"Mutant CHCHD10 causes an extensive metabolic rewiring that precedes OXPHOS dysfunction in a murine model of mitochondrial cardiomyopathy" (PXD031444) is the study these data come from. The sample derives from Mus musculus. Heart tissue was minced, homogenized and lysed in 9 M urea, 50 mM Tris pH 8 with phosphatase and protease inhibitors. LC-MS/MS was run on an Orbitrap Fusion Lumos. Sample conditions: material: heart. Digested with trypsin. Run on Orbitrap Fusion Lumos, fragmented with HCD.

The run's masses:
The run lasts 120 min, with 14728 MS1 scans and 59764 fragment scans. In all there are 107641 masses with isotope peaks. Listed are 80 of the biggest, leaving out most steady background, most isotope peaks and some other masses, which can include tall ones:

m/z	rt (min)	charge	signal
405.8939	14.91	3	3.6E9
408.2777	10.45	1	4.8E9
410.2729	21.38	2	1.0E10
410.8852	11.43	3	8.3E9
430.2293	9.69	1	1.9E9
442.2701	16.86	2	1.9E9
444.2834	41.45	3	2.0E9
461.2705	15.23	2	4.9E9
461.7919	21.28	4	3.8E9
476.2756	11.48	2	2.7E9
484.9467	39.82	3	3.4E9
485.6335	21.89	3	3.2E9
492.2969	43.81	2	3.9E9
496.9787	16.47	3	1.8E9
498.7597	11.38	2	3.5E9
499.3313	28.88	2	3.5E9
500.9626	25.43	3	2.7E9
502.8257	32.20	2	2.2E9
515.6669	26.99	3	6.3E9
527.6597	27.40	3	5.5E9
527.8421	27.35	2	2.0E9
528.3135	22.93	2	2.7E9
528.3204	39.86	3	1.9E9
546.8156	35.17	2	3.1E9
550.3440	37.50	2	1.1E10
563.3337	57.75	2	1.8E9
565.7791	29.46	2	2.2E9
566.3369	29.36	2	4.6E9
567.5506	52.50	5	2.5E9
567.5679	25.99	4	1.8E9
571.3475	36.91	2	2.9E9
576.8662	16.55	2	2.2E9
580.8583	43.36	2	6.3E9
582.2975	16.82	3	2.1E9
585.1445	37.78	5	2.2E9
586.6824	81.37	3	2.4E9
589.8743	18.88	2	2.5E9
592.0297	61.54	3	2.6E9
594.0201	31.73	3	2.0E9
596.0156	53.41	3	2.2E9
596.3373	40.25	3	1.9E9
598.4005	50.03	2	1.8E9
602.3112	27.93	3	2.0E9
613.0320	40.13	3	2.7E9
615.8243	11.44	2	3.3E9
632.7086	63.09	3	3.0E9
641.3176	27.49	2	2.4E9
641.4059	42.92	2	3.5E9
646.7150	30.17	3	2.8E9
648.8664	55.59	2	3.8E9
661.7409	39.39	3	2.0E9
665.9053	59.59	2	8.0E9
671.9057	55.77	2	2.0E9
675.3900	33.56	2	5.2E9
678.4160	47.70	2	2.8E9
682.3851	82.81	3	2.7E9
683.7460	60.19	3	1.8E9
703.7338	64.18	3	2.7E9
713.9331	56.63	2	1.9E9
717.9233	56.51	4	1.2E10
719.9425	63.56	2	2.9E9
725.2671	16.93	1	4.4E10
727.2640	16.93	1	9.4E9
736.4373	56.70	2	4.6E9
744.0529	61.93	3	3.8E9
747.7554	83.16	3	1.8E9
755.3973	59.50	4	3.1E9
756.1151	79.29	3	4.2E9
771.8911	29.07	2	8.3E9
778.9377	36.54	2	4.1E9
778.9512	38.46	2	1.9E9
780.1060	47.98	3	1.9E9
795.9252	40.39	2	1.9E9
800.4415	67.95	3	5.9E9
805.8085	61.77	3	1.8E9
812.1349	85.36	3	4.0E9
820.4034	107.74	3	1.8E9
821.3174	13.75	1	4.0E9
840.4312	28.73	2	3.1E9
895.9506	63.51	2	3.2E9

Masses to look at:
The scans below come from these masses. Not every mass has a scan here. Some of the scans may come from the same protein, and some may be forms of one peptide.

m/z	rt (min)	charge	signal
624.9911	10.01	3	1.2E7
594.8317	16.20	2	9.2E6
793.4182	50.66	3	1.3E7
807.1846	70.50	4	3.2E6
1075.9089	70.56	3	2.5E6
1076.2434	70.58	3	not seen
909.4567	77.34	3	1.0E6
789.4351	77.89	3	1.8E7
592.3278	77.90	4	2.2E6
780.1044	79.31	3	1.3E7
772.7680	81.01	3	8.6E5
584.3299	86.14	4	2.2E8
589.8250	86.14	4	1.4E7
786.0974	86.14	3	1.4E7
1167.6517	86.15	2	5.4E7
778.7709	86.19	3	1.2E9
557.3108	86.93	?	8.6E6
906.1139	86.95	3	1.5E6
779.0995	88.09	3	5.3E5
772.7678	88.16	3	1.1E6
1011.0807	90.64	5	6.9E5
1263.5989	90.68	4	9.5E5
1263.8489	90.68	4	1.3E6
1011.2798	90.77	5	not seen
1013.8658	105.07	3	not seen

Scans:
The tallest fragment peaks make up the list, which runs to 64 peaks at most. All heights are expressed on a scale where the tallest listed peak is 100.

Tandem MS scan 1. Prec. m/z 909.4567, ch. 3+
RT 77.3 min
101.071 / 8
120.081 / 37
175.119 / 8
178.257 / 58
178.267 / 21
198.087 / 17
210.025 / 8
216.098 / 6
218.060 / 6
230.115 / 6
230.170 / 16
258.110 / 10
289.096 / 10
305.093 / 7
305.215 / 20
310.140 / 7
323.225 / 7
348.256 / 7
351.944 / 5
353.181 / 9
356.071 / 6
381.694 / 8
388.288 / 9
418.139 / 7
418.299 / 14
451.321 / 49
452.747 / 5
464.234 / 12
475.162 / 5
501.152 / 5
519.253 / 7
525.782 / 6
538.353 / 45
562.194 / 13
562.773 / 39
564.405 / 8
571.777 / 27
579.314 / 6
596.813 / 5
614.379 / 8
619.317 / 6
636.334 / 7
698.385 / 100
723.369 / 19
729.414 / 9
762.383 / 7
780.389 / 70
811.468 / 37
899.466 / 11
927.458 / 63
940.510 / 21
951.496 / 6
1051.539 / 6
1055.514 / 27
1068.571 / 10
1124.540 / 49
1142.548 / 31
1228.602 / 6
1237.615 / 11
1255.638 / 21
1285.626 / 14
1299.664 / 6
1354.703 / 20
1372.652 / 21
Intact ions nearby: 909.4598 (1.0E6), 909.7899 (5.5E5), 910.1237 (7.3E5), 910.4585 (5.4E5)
Top hit: unassigned

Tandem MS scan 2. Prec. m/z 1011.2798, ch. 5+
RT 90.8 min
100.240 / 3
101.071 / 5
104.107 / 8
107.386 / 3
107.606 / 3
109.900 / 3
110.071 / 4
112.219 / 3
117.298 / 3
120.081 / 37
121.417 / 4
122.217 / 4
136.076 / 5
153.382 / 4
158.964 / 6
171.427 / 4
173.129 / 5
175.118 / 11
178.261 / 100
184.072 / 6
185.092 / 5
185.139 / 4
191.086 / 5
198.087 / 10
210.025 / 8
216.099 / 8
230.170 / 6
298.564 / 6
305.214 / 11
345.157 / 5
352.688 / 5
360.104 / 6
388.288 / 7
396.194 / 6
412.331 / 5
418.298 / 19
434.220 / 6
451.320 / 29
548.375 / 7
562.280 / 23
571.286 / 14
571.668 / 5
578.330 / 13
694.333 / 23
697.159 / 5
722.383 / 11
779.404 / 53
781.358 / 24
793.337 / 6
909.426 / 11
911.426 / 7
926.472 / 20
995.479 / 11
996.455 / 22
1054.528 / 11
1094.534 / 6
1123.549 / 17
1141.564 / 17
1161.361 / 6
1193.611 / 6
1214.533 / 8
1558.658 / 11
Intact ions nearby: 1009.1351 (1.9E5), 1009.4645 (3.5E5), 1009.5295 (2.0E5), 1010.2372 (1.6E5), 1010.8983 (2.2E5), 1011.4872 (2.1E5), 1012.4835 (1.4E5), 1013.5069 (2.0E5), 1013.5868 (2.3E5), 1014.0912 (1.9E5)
Top hit: (tmtpro)-LC(cam)GSGFQSIVSGC(cam)QEIC(cam)SK(tmtpro)DAEVVLC(cam)GGTESMSQSPYC(cam)VR isolated at M+1
Confidence: highly likely, 85%
Runners-up: something else, less likely, 15%
Identified fragments: immonium Q 101.071; immonium F 120.081; immonium Y 136.076; y1 175.118; internal SP 185.092; internal QS-H2O 198.087; internal QS 216.099; whole tag 305.214; b1 418.298; y3 434.220; b2 578.330; y5 694.333; b4 722.383; b5 779.404; y6 781.358; y7 909.426; b6 926.472; y8 996.455; b7 1054.528; b8-H2O 1123.549; b8 1141.564; y10 1214.533; y14 1558.658

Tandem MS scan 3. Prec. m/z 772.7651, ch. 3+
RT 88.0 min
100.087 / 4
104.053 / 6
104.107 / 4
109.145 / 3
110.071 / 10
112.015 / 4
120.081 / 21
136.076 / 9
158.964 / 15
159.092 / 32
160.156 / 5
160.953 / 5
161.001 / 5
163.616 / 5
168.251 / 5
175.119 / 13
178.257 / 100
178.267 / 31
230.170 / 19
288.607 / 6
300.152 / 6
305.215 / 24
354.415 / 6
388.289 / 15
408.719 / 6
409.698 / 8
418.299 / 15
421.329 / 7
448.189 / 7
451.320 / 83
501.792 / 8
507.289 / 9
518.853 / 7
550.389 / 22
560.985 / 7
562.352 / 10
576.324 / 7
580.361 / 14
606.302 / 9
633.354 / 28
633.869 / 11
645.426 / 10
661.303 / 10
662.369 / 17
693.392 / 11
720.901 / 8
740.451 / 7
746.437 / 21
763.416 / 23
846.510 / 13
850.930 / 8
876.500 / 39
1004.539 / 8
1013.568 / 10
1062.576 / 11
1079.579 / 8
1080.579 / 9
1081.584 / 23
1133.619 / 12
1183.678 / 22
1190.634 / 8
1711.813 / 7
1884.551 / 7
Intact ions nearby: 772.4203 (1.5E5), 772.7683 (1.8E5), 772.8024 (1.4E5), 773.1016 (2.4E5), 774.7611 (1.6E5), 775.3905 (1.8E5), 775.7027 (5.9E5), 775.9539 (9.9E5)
Top hit: (tmtpro)-LEDTLWAGLTD(-h2o)QHVK(tmtpro)
Confidence: about even, 50%
Runners-up: (tmtpro)-LEDTLWAGLT(-h2o)DQHVK(tmtpro), less likely, 35%
Identified fragments for the leading candidate: immonium H 110.071; immonium W 159.092; whole tag 305.215; b1 418.299; y1 451.320; y6 2+ 507.289; y2 550.389; b3 662.369; y10 2+ 720.901; b4 763.416; b5 876.500; y6 1013.568; b6 1062.576; b7 1133.619; y8 1183.678; b8 1190.634

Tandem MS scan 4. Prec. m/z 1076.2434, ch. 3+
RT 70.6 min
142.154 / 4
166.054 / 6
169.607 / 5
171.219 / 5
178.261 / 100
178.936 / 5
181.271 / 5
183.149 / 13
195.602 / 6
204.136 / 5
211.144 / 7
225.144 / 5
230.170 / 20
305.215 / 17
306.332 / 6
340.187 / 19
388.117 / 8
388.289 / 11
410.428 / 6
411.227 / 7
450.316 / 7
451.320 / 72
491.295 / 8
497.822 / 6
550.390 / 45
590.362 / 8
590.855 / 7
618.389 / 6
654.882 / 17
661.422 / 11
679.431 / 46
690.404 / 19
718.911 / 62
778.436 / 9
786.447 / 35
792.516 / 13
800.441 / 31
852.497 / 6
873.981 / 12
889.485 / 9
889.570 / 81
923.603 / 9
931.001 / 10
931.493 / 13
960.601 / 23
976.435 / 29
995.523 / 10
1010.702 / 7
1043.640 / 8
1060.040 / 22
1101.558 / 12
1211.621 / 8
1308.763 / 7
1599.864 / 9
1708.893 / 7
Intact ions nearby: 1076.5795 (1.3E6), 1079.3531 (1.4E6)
Top hit: (tmtpro)-WK(tmtpro)AANEAGYFNEEM(ox)APIEVK(tmtpro) isolated at M+1
Confidence: almost certain, 99%
Identified fragments: internal PI-CO 183.149; internal PI 211.144; whole tag 305.215; internal PIE 340.187; internal APIE 411.227; y1 451.320; b1 491.295; b3 2+ 497.822; y2 550.390; b5 2+ 590.362; b6 2+ 654.882; y3-H2O 661.422; y3 679.431; b7 2+ 690.404; b8 2+ 718.911; y4 792.516; b9 2+ 800.441; b10 2+ 873.981; y5 889.570; b2 923.603; b11 2+ 931.001; y6 960.601; b12 2+ 995.523; y7-CH4SO 1043.640; b13 2+ 1060.040; b6 1308.763; b9 1599.864

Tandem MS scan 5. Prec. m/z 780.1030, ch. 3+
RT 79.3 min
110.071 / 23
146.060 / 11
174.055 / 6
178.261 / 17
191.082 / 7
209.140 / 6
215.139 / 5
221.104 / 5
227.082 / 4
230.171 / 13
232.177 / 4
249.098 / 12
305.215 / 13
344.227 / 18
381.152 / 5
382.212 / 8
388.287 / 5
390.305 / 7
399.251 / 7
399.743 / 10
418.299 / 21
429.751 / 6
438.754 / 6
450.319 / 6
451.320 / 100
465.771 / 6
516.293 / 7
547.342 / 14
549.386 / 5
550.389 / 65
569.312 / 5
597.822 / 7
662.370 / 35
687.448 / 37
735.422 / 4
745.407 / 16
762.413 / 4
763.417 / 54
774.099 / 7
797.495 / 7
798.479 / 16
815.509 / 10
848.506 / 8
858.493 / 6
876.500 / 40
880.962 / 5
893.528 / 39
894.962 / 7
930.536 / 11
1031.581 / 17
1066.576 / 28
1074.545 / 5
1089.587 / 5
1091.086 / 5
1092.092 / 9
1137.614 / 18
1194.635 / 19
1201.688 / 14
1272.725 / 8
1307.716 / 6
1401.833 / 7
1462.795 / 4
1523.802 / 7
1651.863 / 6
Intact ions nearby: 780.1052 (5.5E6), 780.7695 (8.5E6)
Top hit: (tmtpro)-LEDTLW(kyn)AGLTDQHVK(tmtpro)
Confidence: highly likely, 90%
Identified fragments: immonium H 110.071; internal TL 215.139; whole tag 305.215; y3 2+ 344.227; internal DQH 381.152; a1 390.305; y4-NH3 2+ 399.743; b1 418.299; y1 451.320; y5 2+ 465.771; y6 2+ 516.293; b2 547.342; y2 550.389; b3 662.370; y3 687.448; a4 735.422; b4-H2O 745.407; b4 763.417; parent-H2O 3+ 774.099; y4-H2O 797.495; y4-NH3 798.479; y4 815.509; a5 848.506; b5-H2O 858.493; b5 876.500; b13 2+ 894.962; y5 930.536; y6 1031.581; b6 1066.576; b7 1137.614; b8 1194.635; y8 1201.688; y9 1272.725; b9 1307.716; y10 1462.795; b11 1523.802; b12 1651.863

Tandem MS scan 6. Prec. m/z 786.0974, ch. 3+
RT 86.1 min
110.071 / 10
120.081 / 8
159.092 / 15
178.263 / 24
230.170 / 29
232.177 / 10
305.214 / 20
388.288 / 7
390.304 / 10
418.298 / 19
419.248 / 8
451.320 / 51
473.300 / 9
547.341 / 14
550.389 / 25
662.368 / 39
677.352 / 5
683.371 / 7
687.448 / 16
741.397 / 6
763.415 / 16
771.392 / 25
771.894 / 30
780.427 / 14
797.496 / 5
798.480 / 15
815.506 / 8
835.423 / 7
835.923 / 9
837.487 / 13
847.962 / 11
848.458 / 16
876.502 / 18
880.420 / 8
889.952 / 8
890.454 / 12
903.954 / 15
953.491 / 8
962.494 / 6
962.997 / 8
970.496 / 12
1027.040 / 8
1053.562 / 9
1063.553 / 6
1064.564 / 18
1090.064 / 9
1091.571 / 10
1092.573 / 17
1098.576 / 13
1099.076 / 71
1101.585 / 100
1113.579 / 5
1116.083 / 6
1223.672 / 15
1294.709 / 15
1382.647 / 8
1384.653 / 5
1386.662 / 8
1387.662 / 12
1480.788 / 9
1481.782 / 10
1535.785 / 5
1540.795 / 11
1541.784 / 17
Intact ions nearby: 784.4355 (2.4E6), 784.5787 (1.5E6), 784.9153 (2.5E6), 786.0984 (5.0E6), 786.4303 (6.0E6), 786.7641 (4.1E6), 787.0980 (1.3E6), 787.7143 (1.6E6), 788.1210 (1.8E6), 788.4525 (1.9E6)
Against scan 5, this peptide measures about 17.98 Da heavier. Recurring here: scan 5's b2, b3, b4, b5, y1, y2, y3 and y4. Shifted by that mass, divided by the ion's charge: that scan's b11 to 1541.784, b13 2+ to 903.954, y10 to 1480.788.
Top hit: (tmtpro)-LEDTLWAGLTDQHVK(tmtpro) with a sodium ion in place of a proton (+21.982 Da) (unlocalised)
Confidence: highly likely, 90%
Identified fragments: immonium H 110.071; immonium W 159.092; whole tag 305.214; a1 390.304; b1 418.298; y1 451.320; b2 547.341; y2 550.389; b3 662.368; y3 687.448; b4 763.415; parent-NH3 3+ 780.427; y4-H2O 797.496; y4-NH3 798.480; y4 815.506; y12 2+ 847.962; y12 2+ iso1 848.458; b5 876.502; b13 2+ 903.954; b14 2+ 953.491; y6 1053.562; y8 1223.672; y9 1294.709; y10 1480.788; y10 iso1 1481.782; b11 1541.784

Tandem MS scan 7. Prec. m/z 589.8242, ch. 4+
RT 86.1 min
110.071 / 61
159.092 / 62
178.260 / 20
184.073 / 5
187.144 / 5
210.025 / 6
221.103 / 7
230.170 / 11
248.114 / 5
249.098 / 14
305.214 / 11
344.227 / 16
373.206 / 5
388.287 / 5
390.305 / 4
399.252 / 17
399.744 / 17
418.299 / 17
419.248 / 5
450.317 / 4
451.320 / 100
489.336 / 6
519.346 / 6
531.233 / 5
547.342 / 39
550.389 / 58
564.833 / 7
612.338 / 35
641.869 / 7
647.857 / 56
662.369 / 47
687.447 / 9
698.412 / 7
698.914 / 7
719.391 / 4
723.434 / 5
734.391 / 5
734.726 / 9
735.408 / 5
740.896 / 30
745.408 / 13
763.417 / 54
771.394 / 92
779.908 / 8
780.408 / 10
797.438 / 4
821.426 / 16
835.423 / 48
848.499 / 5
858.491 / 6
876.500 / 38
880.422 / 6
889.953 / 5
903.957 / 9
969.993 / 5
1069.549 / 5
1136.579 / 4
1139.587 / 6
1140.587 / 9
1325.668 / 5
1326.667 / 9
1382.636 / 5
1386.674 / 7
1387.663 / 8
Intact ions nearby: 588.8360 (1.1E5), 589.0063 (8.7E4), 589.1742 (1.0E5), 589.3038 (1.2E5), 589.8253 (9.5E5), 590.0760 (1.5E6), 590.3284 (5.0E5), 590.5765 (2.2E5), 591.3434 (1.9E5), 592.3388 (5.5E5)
The same neutral mass as scan 6, in a different charge state and at about the same time. The peaks in common include scan 6's b2, b3, b4, b5, b13 2+, y1, y2 and y3.
Top hit: (tmtpro)-LEDTLWAGLTDQHVK(tmtpro) with a sodium ion in place of a proton (+21.982 Da) (unlocalised)
Confidence: highly likely, 90%
Identified fragments: immonium H 110.071; immonium W 159.092; whole tag 305.214; y3 2+ 344.227; a1 390.305; y4-NH3 2+ 399.744; b1 418.299; y1 451.320; a2 519.346; b2 547.342; y2 550.389; y8 2+ 612.338; y9 2+ 647.857; b3 662.369; y3 687.447; y10 2+ 740.896; b4-H2O 745.408; b4 763.417; y11 2+ 797.438; b5-H2O 858.491; b5 876.500; b13 2+ 903.957; y14 2+ 969.993

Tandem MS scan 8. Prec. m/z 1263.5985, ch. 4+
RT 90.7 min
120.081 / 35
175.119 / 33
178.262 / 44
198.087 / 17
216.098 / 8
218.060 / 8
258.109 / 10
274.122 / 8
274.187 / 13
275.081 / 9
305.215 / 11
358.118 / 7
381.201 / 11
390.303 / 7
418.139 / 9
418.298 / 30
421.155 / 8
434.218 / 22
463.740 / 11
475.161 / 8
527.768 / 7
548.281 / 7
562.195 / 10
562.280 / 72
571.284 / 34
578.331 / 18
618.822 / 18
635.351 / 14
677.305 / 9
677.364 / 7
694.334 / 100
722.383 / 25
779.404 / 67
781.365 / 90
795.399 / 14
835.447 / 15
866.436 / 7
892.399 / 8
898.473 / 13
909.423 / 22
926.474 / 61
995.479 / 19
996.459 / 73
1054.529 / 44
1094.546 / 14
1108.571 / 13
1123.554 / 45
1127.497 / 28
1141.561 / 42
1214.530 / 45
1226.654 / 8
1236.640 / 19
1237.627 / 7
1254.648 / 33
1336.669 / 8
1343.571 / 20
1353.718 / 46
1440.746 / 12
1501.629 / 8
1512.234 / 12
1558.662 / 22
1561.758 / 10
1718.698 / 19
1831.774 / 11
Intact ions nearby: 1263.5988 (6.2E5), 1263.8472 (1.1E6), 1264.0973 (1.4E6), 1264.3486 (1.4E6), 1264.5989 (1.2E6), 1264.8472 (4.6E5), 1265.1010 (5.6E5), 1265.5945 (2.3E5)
Top hit: (tmtpro)-LC(cam)GSGFQSIVSGC(cam)QEIC(cam)SK(tmtpro)DAEVVLC(cam)GGTESMSQSPYC(cam)VR
Confidence: almost certain, 99%
Identified fragments: immonium F 120.081; y1 175.119; internal QS-H2O 198.087; internal QS 216.098; internal C(cam)G 218.060; internal QE 258.109; internal IC(cam) 274.122; y2 274.187; internal C(cam)GG 275.081; whole tag 305.215; a1 390.303; internal C(cam)QE 418.139; b1 418.298; internal PYC(cam) 421.155; y3 434.218; internal GC(cam)QE 475.161; b2 578.331; b3 635.351; y5-NH3 677.305; y5 694.334; b4 722.383; b5 779.404; y6 781.365; internal C(cam)SK(tmtpro)D 795.399; y7-NH3 892.399; a6 898.473; y7 909.423; b6 926.474; y8 996.459; b7 1054.529; b8-H2O 1123.554; y9 1127.497; b8 1141.561; y10 1214.530; a9 1226.654; b9-H2O 1236.640; b9-NH3 1237.627; b9 1254.648; y11 1343.571; b10 1353.718; b11 1440.746; y13 1501.629; y14 1558.662; y15 1718.698; y16 1831.774

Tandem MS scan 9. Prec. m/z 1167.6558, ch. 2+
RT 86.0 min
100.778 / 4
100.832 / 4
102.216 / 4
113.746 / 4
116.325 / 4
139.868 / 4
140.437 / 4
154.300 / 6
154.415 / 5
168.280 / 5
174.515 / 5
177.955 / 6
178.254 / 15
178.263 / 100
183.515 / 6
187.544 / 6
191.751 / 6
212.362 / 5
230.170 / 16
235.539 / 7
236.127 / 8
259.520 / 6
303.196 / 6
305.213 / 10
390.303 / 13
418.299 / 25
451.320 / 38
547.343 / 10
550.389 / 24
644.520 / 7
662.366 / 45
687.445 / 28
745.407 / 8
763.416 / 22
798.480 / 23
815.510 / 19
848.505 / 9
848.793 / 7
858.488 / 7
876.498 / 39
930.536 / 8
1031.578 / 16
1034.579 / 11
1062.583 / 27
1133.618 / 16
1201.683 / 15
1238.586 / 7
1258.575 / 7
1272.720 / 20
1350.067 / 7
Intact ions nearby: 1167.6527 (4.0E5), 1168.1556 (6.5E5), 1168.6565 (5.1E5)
Relative to scan 5, this peptide measures about 3.99 Da lighter. Recurring here: scan 5's y1, y2, y3, y4, y5, y6, y8 and y9. Shifted by that mass: that scan's b6 to 1062.583, b7 to 1133.618.
Top hit: (tmtpro)-LEDTLWAGLTDQHVK(tmtpro)
Confidence: almost certain, 99%
Identified fragments: whole tag 305.213; a1 390.303; b1 418.299; y1 451.320; b2 547.343; y2 550.389; b3 662.366; y3 687.445; b4-H2O 745.407; b4 763.416; y4-NH3 798.480; y4 815.510; a5 848.505; b5-H2O 858.488; b5 876.498; y5 930.536; y6 1031.578; a6 1034.579; b6 1062.583; b7 1133.618; y8 1201.683; y9 1272.720

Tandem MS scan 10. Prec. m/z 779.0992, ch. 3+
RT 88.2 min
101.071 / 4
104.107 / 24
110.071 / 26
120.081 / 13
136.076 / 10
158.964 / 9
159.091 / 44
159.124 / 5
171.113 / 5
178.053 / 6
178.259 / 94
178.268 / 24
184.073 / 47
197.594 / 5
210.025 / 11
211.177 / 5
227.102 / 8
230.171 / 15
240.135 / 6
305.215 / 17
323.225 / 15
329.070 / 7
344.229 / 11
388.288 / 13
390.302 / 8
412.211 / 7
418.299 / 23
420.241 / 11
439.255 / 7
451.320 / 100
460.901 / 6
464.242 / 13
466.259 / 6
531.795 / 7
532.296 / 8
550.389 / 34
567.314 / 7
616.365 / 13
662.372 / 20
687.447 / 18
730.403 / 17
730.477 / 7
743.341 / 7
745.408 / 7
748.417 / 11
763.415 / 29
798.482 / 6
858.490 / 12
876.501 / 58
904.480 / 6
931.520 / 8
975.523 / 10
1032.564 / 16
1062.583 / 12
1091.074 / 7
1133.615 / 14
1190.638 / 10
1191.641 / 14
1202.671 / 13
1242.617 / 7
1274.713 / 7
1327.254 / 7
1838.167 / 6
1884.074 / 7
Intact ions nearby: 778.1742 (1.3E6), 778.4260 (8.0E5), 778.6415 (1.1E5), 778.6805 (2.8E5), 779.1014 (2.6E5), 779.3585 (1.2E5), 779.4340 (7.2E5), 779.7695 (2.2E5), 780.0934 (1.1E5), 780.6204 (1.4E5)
Relative to scan 9, this peptide measures about 0.98 Da heavier. The peaks in common include that scan's b3, b4, b5, b6, b7, y1, y2 and y3. Moved by the same mass: that scan's y5 to 931.520, y6 to 1032.564, y8 to 1202.671.
Top hit: (tmtpro)-LEDTLWAGLTDQ(deam)HVK(tmtpro)
Confidence: highly likely, 95%
Identified fragments: immonium H 110.071; immonium W 159.091; internal GL 171.113; whole tag 305.215; y3 2+ 344.229; a1 390.302; b1 418.299; y1 451.320; y5 2+ 466.259; y2 550.389; b3 662.372; y3 687.447; y10 2+ 730.403; b4-H2O 745.408; b4 763.415; y4-H2O 798.482; b5-H2O 858.490; b5 876.501; y5 931.520; y6 1032.564; b6 1062.583; b7 1133.615; b8 1190.638; b8 iso1 1191.641; y8 1202.671

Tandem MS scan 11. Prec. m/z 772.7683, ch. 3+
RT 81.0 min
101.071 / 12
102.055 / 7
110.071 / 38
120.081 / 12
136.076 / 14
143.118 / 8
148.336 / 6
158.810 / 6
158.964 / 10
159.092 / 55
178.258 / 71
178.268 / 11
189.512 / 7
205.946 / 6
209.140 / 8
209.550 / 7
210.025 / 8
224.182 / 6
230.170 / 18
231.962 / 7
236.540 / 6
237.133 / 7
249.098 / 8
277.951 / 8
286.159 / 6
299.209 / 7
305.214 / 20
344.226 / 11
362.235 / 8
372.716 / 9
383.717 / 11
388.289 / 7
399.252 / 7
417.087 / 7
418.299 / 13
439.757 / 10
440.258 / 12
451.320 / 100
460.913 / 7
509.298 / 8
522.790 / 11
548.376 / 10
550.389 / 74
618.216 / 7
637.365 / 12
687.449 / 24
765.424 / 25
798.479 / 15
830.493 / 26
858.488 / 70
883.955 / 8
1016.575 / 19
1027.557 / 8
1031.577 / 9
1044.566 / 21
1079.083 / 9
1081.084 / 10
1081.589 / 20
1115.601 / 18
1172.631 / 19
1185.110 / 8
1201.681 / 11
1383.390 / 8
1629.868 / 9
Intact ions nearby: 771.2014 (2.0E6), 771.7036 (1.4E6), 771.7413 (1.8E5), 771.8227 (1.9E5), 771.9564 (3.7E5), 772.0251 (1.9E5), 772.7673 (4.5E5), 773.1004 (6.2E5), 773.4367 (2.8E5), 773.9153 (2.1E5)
Top hit: (tmtpro)-LED(-h2o)TLWAGLTDQHVK(tmtpro)
Confidence: about even, 40%
Runners-up: (tmtpro)-LE(-h2o)DTLWAGLTDQHVK(tmtpro), less likely, 25%; (tmtpro)-LEDT(-h2o)LWAGLTDQHVK(tmtpro), less likely, 25%
Identified fragments for the leading candidate: immonium Q 101.071; immonium E 102.055; immonium H 110.071; immonium W 159.092; internal HV-CO 209.140; internal HV 237.133; whole tag 305.214; y3 2+ 344.226; b1 418.299; y1 451.320; y2 550.389; y3 687.449; y4-NH3 798.479; a5 830.493; b5 858.488; b13 2+ 883.955; a6 1016.575; y6 1031.577; b6 1044.566; b7 1115.601; b8 1172.631; y8 1201.681; b12 1629.868

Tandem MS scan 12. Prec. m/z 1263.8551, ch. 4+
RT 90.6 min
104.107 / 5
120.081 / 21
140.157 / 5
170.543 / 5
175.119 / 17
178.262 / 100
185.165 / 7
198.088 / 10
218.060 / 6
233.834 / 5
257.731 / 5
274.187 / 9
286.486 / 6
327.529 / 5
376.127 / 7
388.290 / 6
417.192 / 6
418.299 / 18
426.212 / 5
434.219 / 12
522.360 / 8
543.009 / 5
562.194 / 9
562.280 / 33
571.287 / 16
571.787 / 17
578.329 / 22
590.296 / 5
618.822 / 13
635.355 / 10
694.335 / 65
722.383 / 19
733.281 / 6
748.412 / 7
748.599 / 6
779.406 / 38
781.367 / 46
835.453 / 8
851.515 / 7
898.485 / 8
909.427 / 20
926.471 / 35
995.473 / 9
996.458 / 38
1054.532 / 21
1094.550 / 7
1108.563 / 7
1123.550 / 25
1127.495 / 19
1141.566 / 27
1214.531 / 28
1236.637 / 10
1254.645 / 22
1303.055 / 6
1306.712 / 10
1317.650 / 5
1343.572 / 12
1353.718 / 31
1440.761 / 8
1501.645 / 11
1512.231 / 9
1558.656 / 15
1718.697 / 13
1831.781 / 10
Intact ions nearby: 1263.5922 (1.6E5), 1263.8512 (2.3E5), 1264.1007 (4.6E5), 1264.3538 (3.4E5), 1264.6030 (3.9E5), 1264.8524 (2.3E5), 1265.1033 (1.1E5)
Top hit: (tmtpro)-LC(cam)GSGFQSIVSGC(cam)QEIC(cam)SK(tmtpro)DAEVVLC(cam)GGTESMSQSPYC(cam)VR isolated at M+1
Confidence: highly likely, 95%
Runners-up: (tmtpro)-LC(cam)GSGFQSIVSGC(cam)Q(deam)EIC(cam)SK(tmtpro)DAEVVLC(cam)GGTESMSQSPYC(cam)VR, less likely, 5%
Identified fragments for the leading candidate: immonium F 120.081; y1 175.119; internal C(cam)G 218.060; y2 274.187; internal C(cam)GGT 376.127; y3-NH3 417.192; b1 418.299; y3 434.219; b2 578.329; b3 635.355; y5 694.335; b4 722.383; internal K(tmtpro)DAE 748.412; b5 779.406; y6 781.367; a6 898.485; y7 909.427; b6 926.471; y8 996.458; b7 1054.532; b8-H2O 1123.550; y9 1127.495; b8 1141.566; y10 1214.531; b9-H2O 1236.637; b9 1254.645; y11 1343.572; b10 1353.718; b11 1440.761; y13 1501.645; y14 1558.656; y15 1718.697; y16 1831.781

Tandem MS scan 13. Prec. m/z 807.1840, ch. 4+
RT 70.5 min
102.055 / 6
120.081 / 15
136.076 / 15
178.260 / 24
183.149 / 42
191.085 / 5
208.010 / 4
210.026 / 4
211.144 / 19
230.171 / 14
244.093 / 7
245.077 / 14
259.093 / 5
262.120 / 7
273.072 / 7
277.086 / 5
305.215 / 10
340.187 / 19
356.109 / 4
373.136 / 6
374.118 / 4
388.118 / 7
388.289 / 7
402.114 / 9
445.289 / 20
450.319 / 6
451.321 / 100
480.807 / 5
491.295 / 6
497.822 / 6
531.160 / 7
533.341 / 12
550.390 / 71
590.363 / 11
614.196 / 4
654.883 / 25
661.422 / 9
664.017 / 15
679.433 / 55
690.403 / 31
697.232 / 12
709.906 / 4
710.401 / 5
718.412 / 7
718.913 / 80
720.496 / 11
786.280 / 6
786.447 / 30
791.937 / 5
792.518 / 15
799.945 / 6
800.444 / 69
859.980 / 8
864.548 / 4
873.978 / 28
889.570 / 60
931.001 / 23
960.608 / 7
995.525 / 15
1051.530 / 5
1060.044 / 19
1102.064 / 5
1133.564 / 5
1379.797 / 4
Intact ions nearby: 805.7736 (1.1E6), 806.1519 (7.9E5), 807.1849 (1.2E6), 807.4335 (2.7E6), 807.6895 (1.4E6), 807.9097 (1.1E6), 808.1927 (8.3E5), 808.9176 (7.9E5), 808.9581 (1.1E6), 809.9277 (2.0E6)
Top hit: (tmtpro)-WK(tmtpro)AANEAGYFNEEM(ox)APIEVK(tmtpro)
Confidence: almost certain, 99%
Identified fragments: immonium E 102.055; immonium F 120.081; immonium Y 136.076; internal PI-CO 183.149; internal PI 211.144; internal NE 244.093; internal EE 259.093; internal FN 262.120; internal EM(ox) 277.086; whole tag 305.215; internal PIE 340.187; internal NEE 373.136; y5 2+ 445.289; y1 451.321; y6 2+ 480.807; b1 491.295; b3 2+ 497.822; b4 2+ 533.341; y2 550.390; b5 2+ 590.363; b6 2+ 654.883; y3-H2O 661.422; y3 679.433; b7 2+ 690.403; b8-H2O 2+ 709.906; b8-NH3 2+ 710.401; b8 2+ 718.913; b9-NH3 2+ 791.937; y4 792.518; b9 2+ 800.444; b10 2+ 873.978; y5 889.570; b11 2+ 931.001; y6 960.608; b12 2+ 995.525; b13-NH3 2+ 1051.530; b13 2+ 1060.044; b14 2+ 1133.564; b7 1379.797

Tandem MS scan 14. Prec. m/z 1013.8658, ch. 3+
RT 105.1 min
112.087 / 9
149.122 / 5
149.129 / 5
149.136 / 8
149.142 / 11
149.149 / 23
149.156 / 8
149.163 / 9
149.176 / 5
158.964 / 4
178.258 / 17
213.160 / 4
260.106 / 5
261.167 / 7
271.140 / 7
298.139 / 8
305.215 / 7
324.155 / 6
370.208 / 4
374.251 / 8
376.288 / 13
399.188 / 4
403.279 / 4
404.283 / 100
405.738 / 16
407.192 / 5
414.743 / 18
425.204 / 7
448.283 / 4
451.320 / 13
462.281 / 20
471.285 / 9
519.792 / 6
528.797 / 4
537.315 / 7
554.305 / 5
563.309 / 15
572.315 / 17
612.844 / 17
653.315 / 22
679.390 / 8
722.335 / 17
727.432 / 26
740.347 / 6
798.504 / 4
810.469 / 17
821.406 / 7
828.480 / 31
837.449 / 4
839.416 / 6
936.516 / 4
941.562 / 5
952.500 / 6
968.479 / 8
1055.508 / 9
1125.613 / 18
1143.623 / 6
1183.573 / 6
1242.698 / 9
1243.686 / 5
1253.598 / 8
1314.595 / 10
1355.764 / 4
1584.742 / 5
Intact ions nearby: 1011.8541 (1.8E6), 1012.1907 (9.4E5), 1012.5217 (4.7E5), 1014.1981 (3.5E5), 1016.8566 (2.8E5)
Top hit: (tmtpro)-VPPETIDSVIVGNVM(ox)QSSSDAAYLAR
Confidence: highly likely, 90%
Identified fragments: immonium R-NH3 112.087; internal VGN 271.140; whole tag 305.215; internal PPE 324.155; internal VGNV 370.208; a1 376.288; b1 404.283; internal PPET 425.204; internal PPETID 653.315; b4 727.432; b5-H2O 810.469; b5 828.480; b6 941.562; b8-H2O 1125.613; b8 1143.623; b9 1242.698; b10 1355.764

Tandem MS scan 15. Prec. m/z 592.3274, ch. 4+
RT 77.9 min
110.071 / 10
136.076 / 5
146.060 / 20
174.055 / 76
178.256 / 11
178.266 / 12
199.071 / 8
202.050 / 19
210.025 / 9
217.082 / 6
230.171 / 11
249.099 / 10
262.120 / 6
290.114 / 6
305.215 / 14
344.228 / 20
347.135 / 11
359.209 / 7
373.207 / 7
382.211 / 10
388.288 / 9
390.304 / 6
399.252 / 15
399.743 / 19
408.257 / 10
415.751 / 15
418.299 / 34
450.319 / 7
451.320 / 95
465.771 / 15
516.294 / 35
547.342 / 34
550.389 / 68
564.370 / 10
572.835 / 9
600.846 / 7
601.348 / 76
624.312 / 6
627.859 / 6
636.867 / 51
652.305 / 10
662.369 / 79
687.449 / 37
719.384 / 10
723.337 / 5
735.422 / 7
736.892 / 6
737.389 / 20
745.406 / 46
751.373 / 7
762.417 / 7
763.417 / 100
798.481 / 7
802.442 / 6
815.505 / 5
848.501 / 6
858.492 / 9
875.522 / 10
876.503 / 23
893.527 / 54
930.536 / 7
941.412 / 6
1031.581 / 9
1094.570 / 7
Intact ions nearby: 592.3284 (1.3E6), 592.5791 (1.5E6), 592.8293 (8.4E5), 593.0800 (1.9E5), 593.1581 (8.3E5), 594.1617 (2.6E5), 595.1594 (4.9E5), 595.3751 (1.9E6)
Against scan 9, this peptide measures about 31.98 Da heavier. The peaks in common include scan 9's b4, b5, y1, y2, y3, y4, y5 and y6. Shifted by that mass: scan 9's b6 to 1094.570.
Top hit: (tmtpro)-LEDTLW(diox)AGLTDQHVK(tmtpro)
Confidence: highly likely, 90%
Identified fragments: immonium H 110.071; internal DT-H2O 199.071; internal DT 217.082; internal W(diox)A-CO 262.120; internal W(diox)A 290.114; whole tag 305.215; y3 2+ 344.228; internal W(diox)AG 347.135; a1 390.304; y4-NH3 2+ 399.743; y4 2+ 408.257; b1 418.299; y1 451.320; y5 2+ 465.771; y6 2+ 516.294; b2 547.342; y2 550.389; y7 2+ 572.835; y8 2+ 601.348; y9-H2O 2+ 627.859; y9 2+ 636.867; b3 662.369; y3 687.449; a4 735.422; y10-H2O 2+ 736.892; y10-NH3 2+ 737.389; b4-H2O 745.406; b4 763.417; y4-NH3 798.481; y11 2+ 802.442; y4 815.505; a5 848.501; b5-H2O 858.492; b5 876.503; y5 930.536; y6 1031.581; b6 1094.570

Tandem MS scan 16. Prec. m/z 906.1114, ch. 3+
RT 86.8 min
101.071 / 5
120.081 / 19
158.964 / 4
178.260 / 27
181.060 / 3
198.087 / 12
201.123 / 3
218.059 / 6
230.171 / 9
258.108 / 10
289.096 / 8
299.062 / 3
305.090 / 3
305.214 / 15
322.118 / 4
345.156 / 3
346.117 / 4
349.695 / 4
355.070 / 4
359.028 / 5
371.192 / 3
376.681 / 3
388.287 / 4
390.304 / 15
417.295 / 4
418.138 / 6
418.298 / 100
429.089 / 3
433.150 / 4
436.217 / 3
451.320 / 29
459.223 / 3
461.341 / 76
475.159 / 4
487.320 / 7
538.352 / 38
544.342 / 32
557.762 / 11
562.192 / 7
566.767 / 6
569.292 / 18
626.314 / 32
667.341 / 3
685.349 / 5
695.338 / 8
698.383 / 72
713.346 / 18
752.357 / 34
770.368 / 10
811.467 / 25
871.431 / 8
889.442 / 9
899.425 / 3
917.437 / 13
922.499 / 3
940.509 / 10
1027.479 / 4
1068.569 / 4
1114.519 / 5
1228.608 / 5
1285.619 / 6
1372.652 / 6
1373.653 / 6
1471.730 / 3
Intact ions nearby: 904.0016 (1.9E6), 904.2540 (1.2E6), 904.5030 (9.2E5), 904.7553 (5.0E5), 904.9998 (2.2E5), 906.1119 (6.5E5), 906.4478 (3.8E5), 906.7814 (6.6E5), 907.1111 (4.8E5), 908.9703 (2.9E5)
Top hit: (tmtpro)-LC(triox)GSGFQSIVSGC(cam)QEIC(cam)SK(tmtpro)
Confidence: highly likely, 90%
Identified fragments: immonium Q 101.071; immonium F 120.081; internal SI 201.123; internal GC(cam) 218.059; internal QE 258.108; internal C(cam)Q 289.096; internal SGC(cam) 305.090; whole tag 305.214; internal GC(cam)Q 346.117; y3 2+ 349.695; internal QEI 371.192; a1 390.304; internal C(cam)QE 418.138; b1 418.298; internal SGC(cam)Q 433.150; y1 451.320; internal GC(cam)QE 475.159; y2 538.352; b2 569.292; b3 626.314; a4 685.349; b4-H2O 695.338; y3 698.383; b4 713.346; b5-H2O 752.357; b5 770.368; y4 811.467; a6 889.442; b6-H2O 899.425; b6 917.437; y5-H2O 922.499; y5 940.509; b7-H2O 1027.479; y6 1068.569; b8-H2O 1114.519; y7 1228.608; y8 1285.619; y9 1372.652; y9 iso1 1373.653; y10 1471.730

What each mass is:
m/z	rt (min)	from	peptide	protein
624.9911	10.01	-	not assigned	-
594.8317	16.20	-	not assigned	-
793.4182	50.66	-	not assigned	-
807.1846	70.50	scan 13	(tmtpro)-WK(tmtpro)AANEAGYFNEEM(ox)APIEVK(tmtpro)	Acaa2
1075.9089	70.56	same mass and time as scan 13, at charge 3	(tmtpro)-WK(tmtpro)AANEAGYFNEEM(ox)APIEVK(tmtpro)	Acaa2
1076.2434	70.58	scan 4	(tmtpro)-WK(tmtpro)AANEAGYFNEEM(ox)APIEVK(tmtpro) isolated at M+1	Acaa2
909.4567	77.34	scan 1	not assigned	-
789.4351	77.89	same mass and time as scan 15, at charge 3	(tmtpro)-LEDTLW(diox)AGLTDQHVK(tmtpro)	Acaa2
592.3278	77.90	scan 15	(tmtpro)-LEDTLW(diox)AGLTDQHVK(tmtpro)	Acaa2
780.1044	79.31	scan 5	(tmtpro)-LEDTLW(kyn)AGLTDQHVK(tmtpro)	Acaa2
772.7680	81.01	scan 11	(tmtpro)-LED(-h2o)TLWAGLTDQHVK(tmtpro) (site uncertain)	Acaa2
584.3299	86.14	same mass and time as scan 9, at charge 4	(tmtpro)-LEDTLWAGLTDQHVK(tmtpro)	Acaa2
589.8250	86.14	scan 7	(tmtpro)-LEDTLWAGLTDQHVK(tmtpro), carrying a sodium ion in place of a proton (+21.982 Da) at an undetermined site	Acaa2
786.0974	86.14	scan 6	(tmtpro)-LEDTLWAGLTDQHVK(tmtpro) plus a sodium ion in place of a proton (+21.982 Da), site not determined	Acaa2
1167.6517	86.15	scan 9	(tmtpro)-LEDTLWAGLTDQHVK(tmtpro)	Acaa2
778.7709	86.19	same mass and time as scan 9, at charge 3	(tmtpro)-LEDTLWAGLTDQHVK(tmtpro)	Acaa2
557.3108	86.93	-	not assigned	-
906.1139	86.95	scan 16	(tmtpro)-LC(triox)GSGFQSIVSGC(cam)QEIC(cam)SK(tmtpro)	Acaa2
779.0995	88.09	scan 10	(tmtpro)-LEDTLWAGLTDQ(deam)HVK(tmtpro)	Acaa2
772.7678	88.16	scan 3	(tmtpro)-LEDTLWAGLTD(-h2o)QHVK(tmtpro) (site uncertain)	Acaa2
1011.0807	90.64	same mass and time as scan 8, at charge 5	(tmtpro)-LC(cam)GSGFQSIVSGC(cam)QEIC(cam)SK(tmtpro)DAEVVLC(cam)GGTESMSQSPYC(cam)VR	Acaa2
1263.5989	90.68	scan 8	(tmtpro)-LC(cam)GSGFQSIVSGC(cam)QEIC(cam)SK(tmtpro)DAEVVLC(cam)GGTESMSQSPYC(cam)VR	Acaa2
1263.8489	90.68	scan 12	(tmtpro)-LC(cam)GSGFQSIVSGC(cam)QEIC(cam)SK(tmtpro)DAEVVLC(cam)GGTESMSQSPYC(cam)VR isolated at M+1	Acaa2
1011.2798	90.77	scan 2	(tmtpro)-LC(cam)GSGFQSIVSGC(cam)QEIC(cam)SK(tmtpro)DAEVVLC(cam)GGTESMSQSPYC(cam)VR isolated at M+1	Acaa2
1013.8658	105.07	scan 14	(tmtpro)-VPPETIDSVIVGNVM(ox)QSSSDAAYLAR	Acaa2

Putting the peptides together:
- Scans 2, 3, 4, 5, 6, 7, 8, 9, 10, 11, 12, 13, 14, 15 and 16: 5 peptides of 3-ketoacyl-CoA thiolase, mitochondrial (Acaa2, Q8BWT1). These scans cover residues 46-71, 91-130, 144-158 and 190-209 of its 397 residues.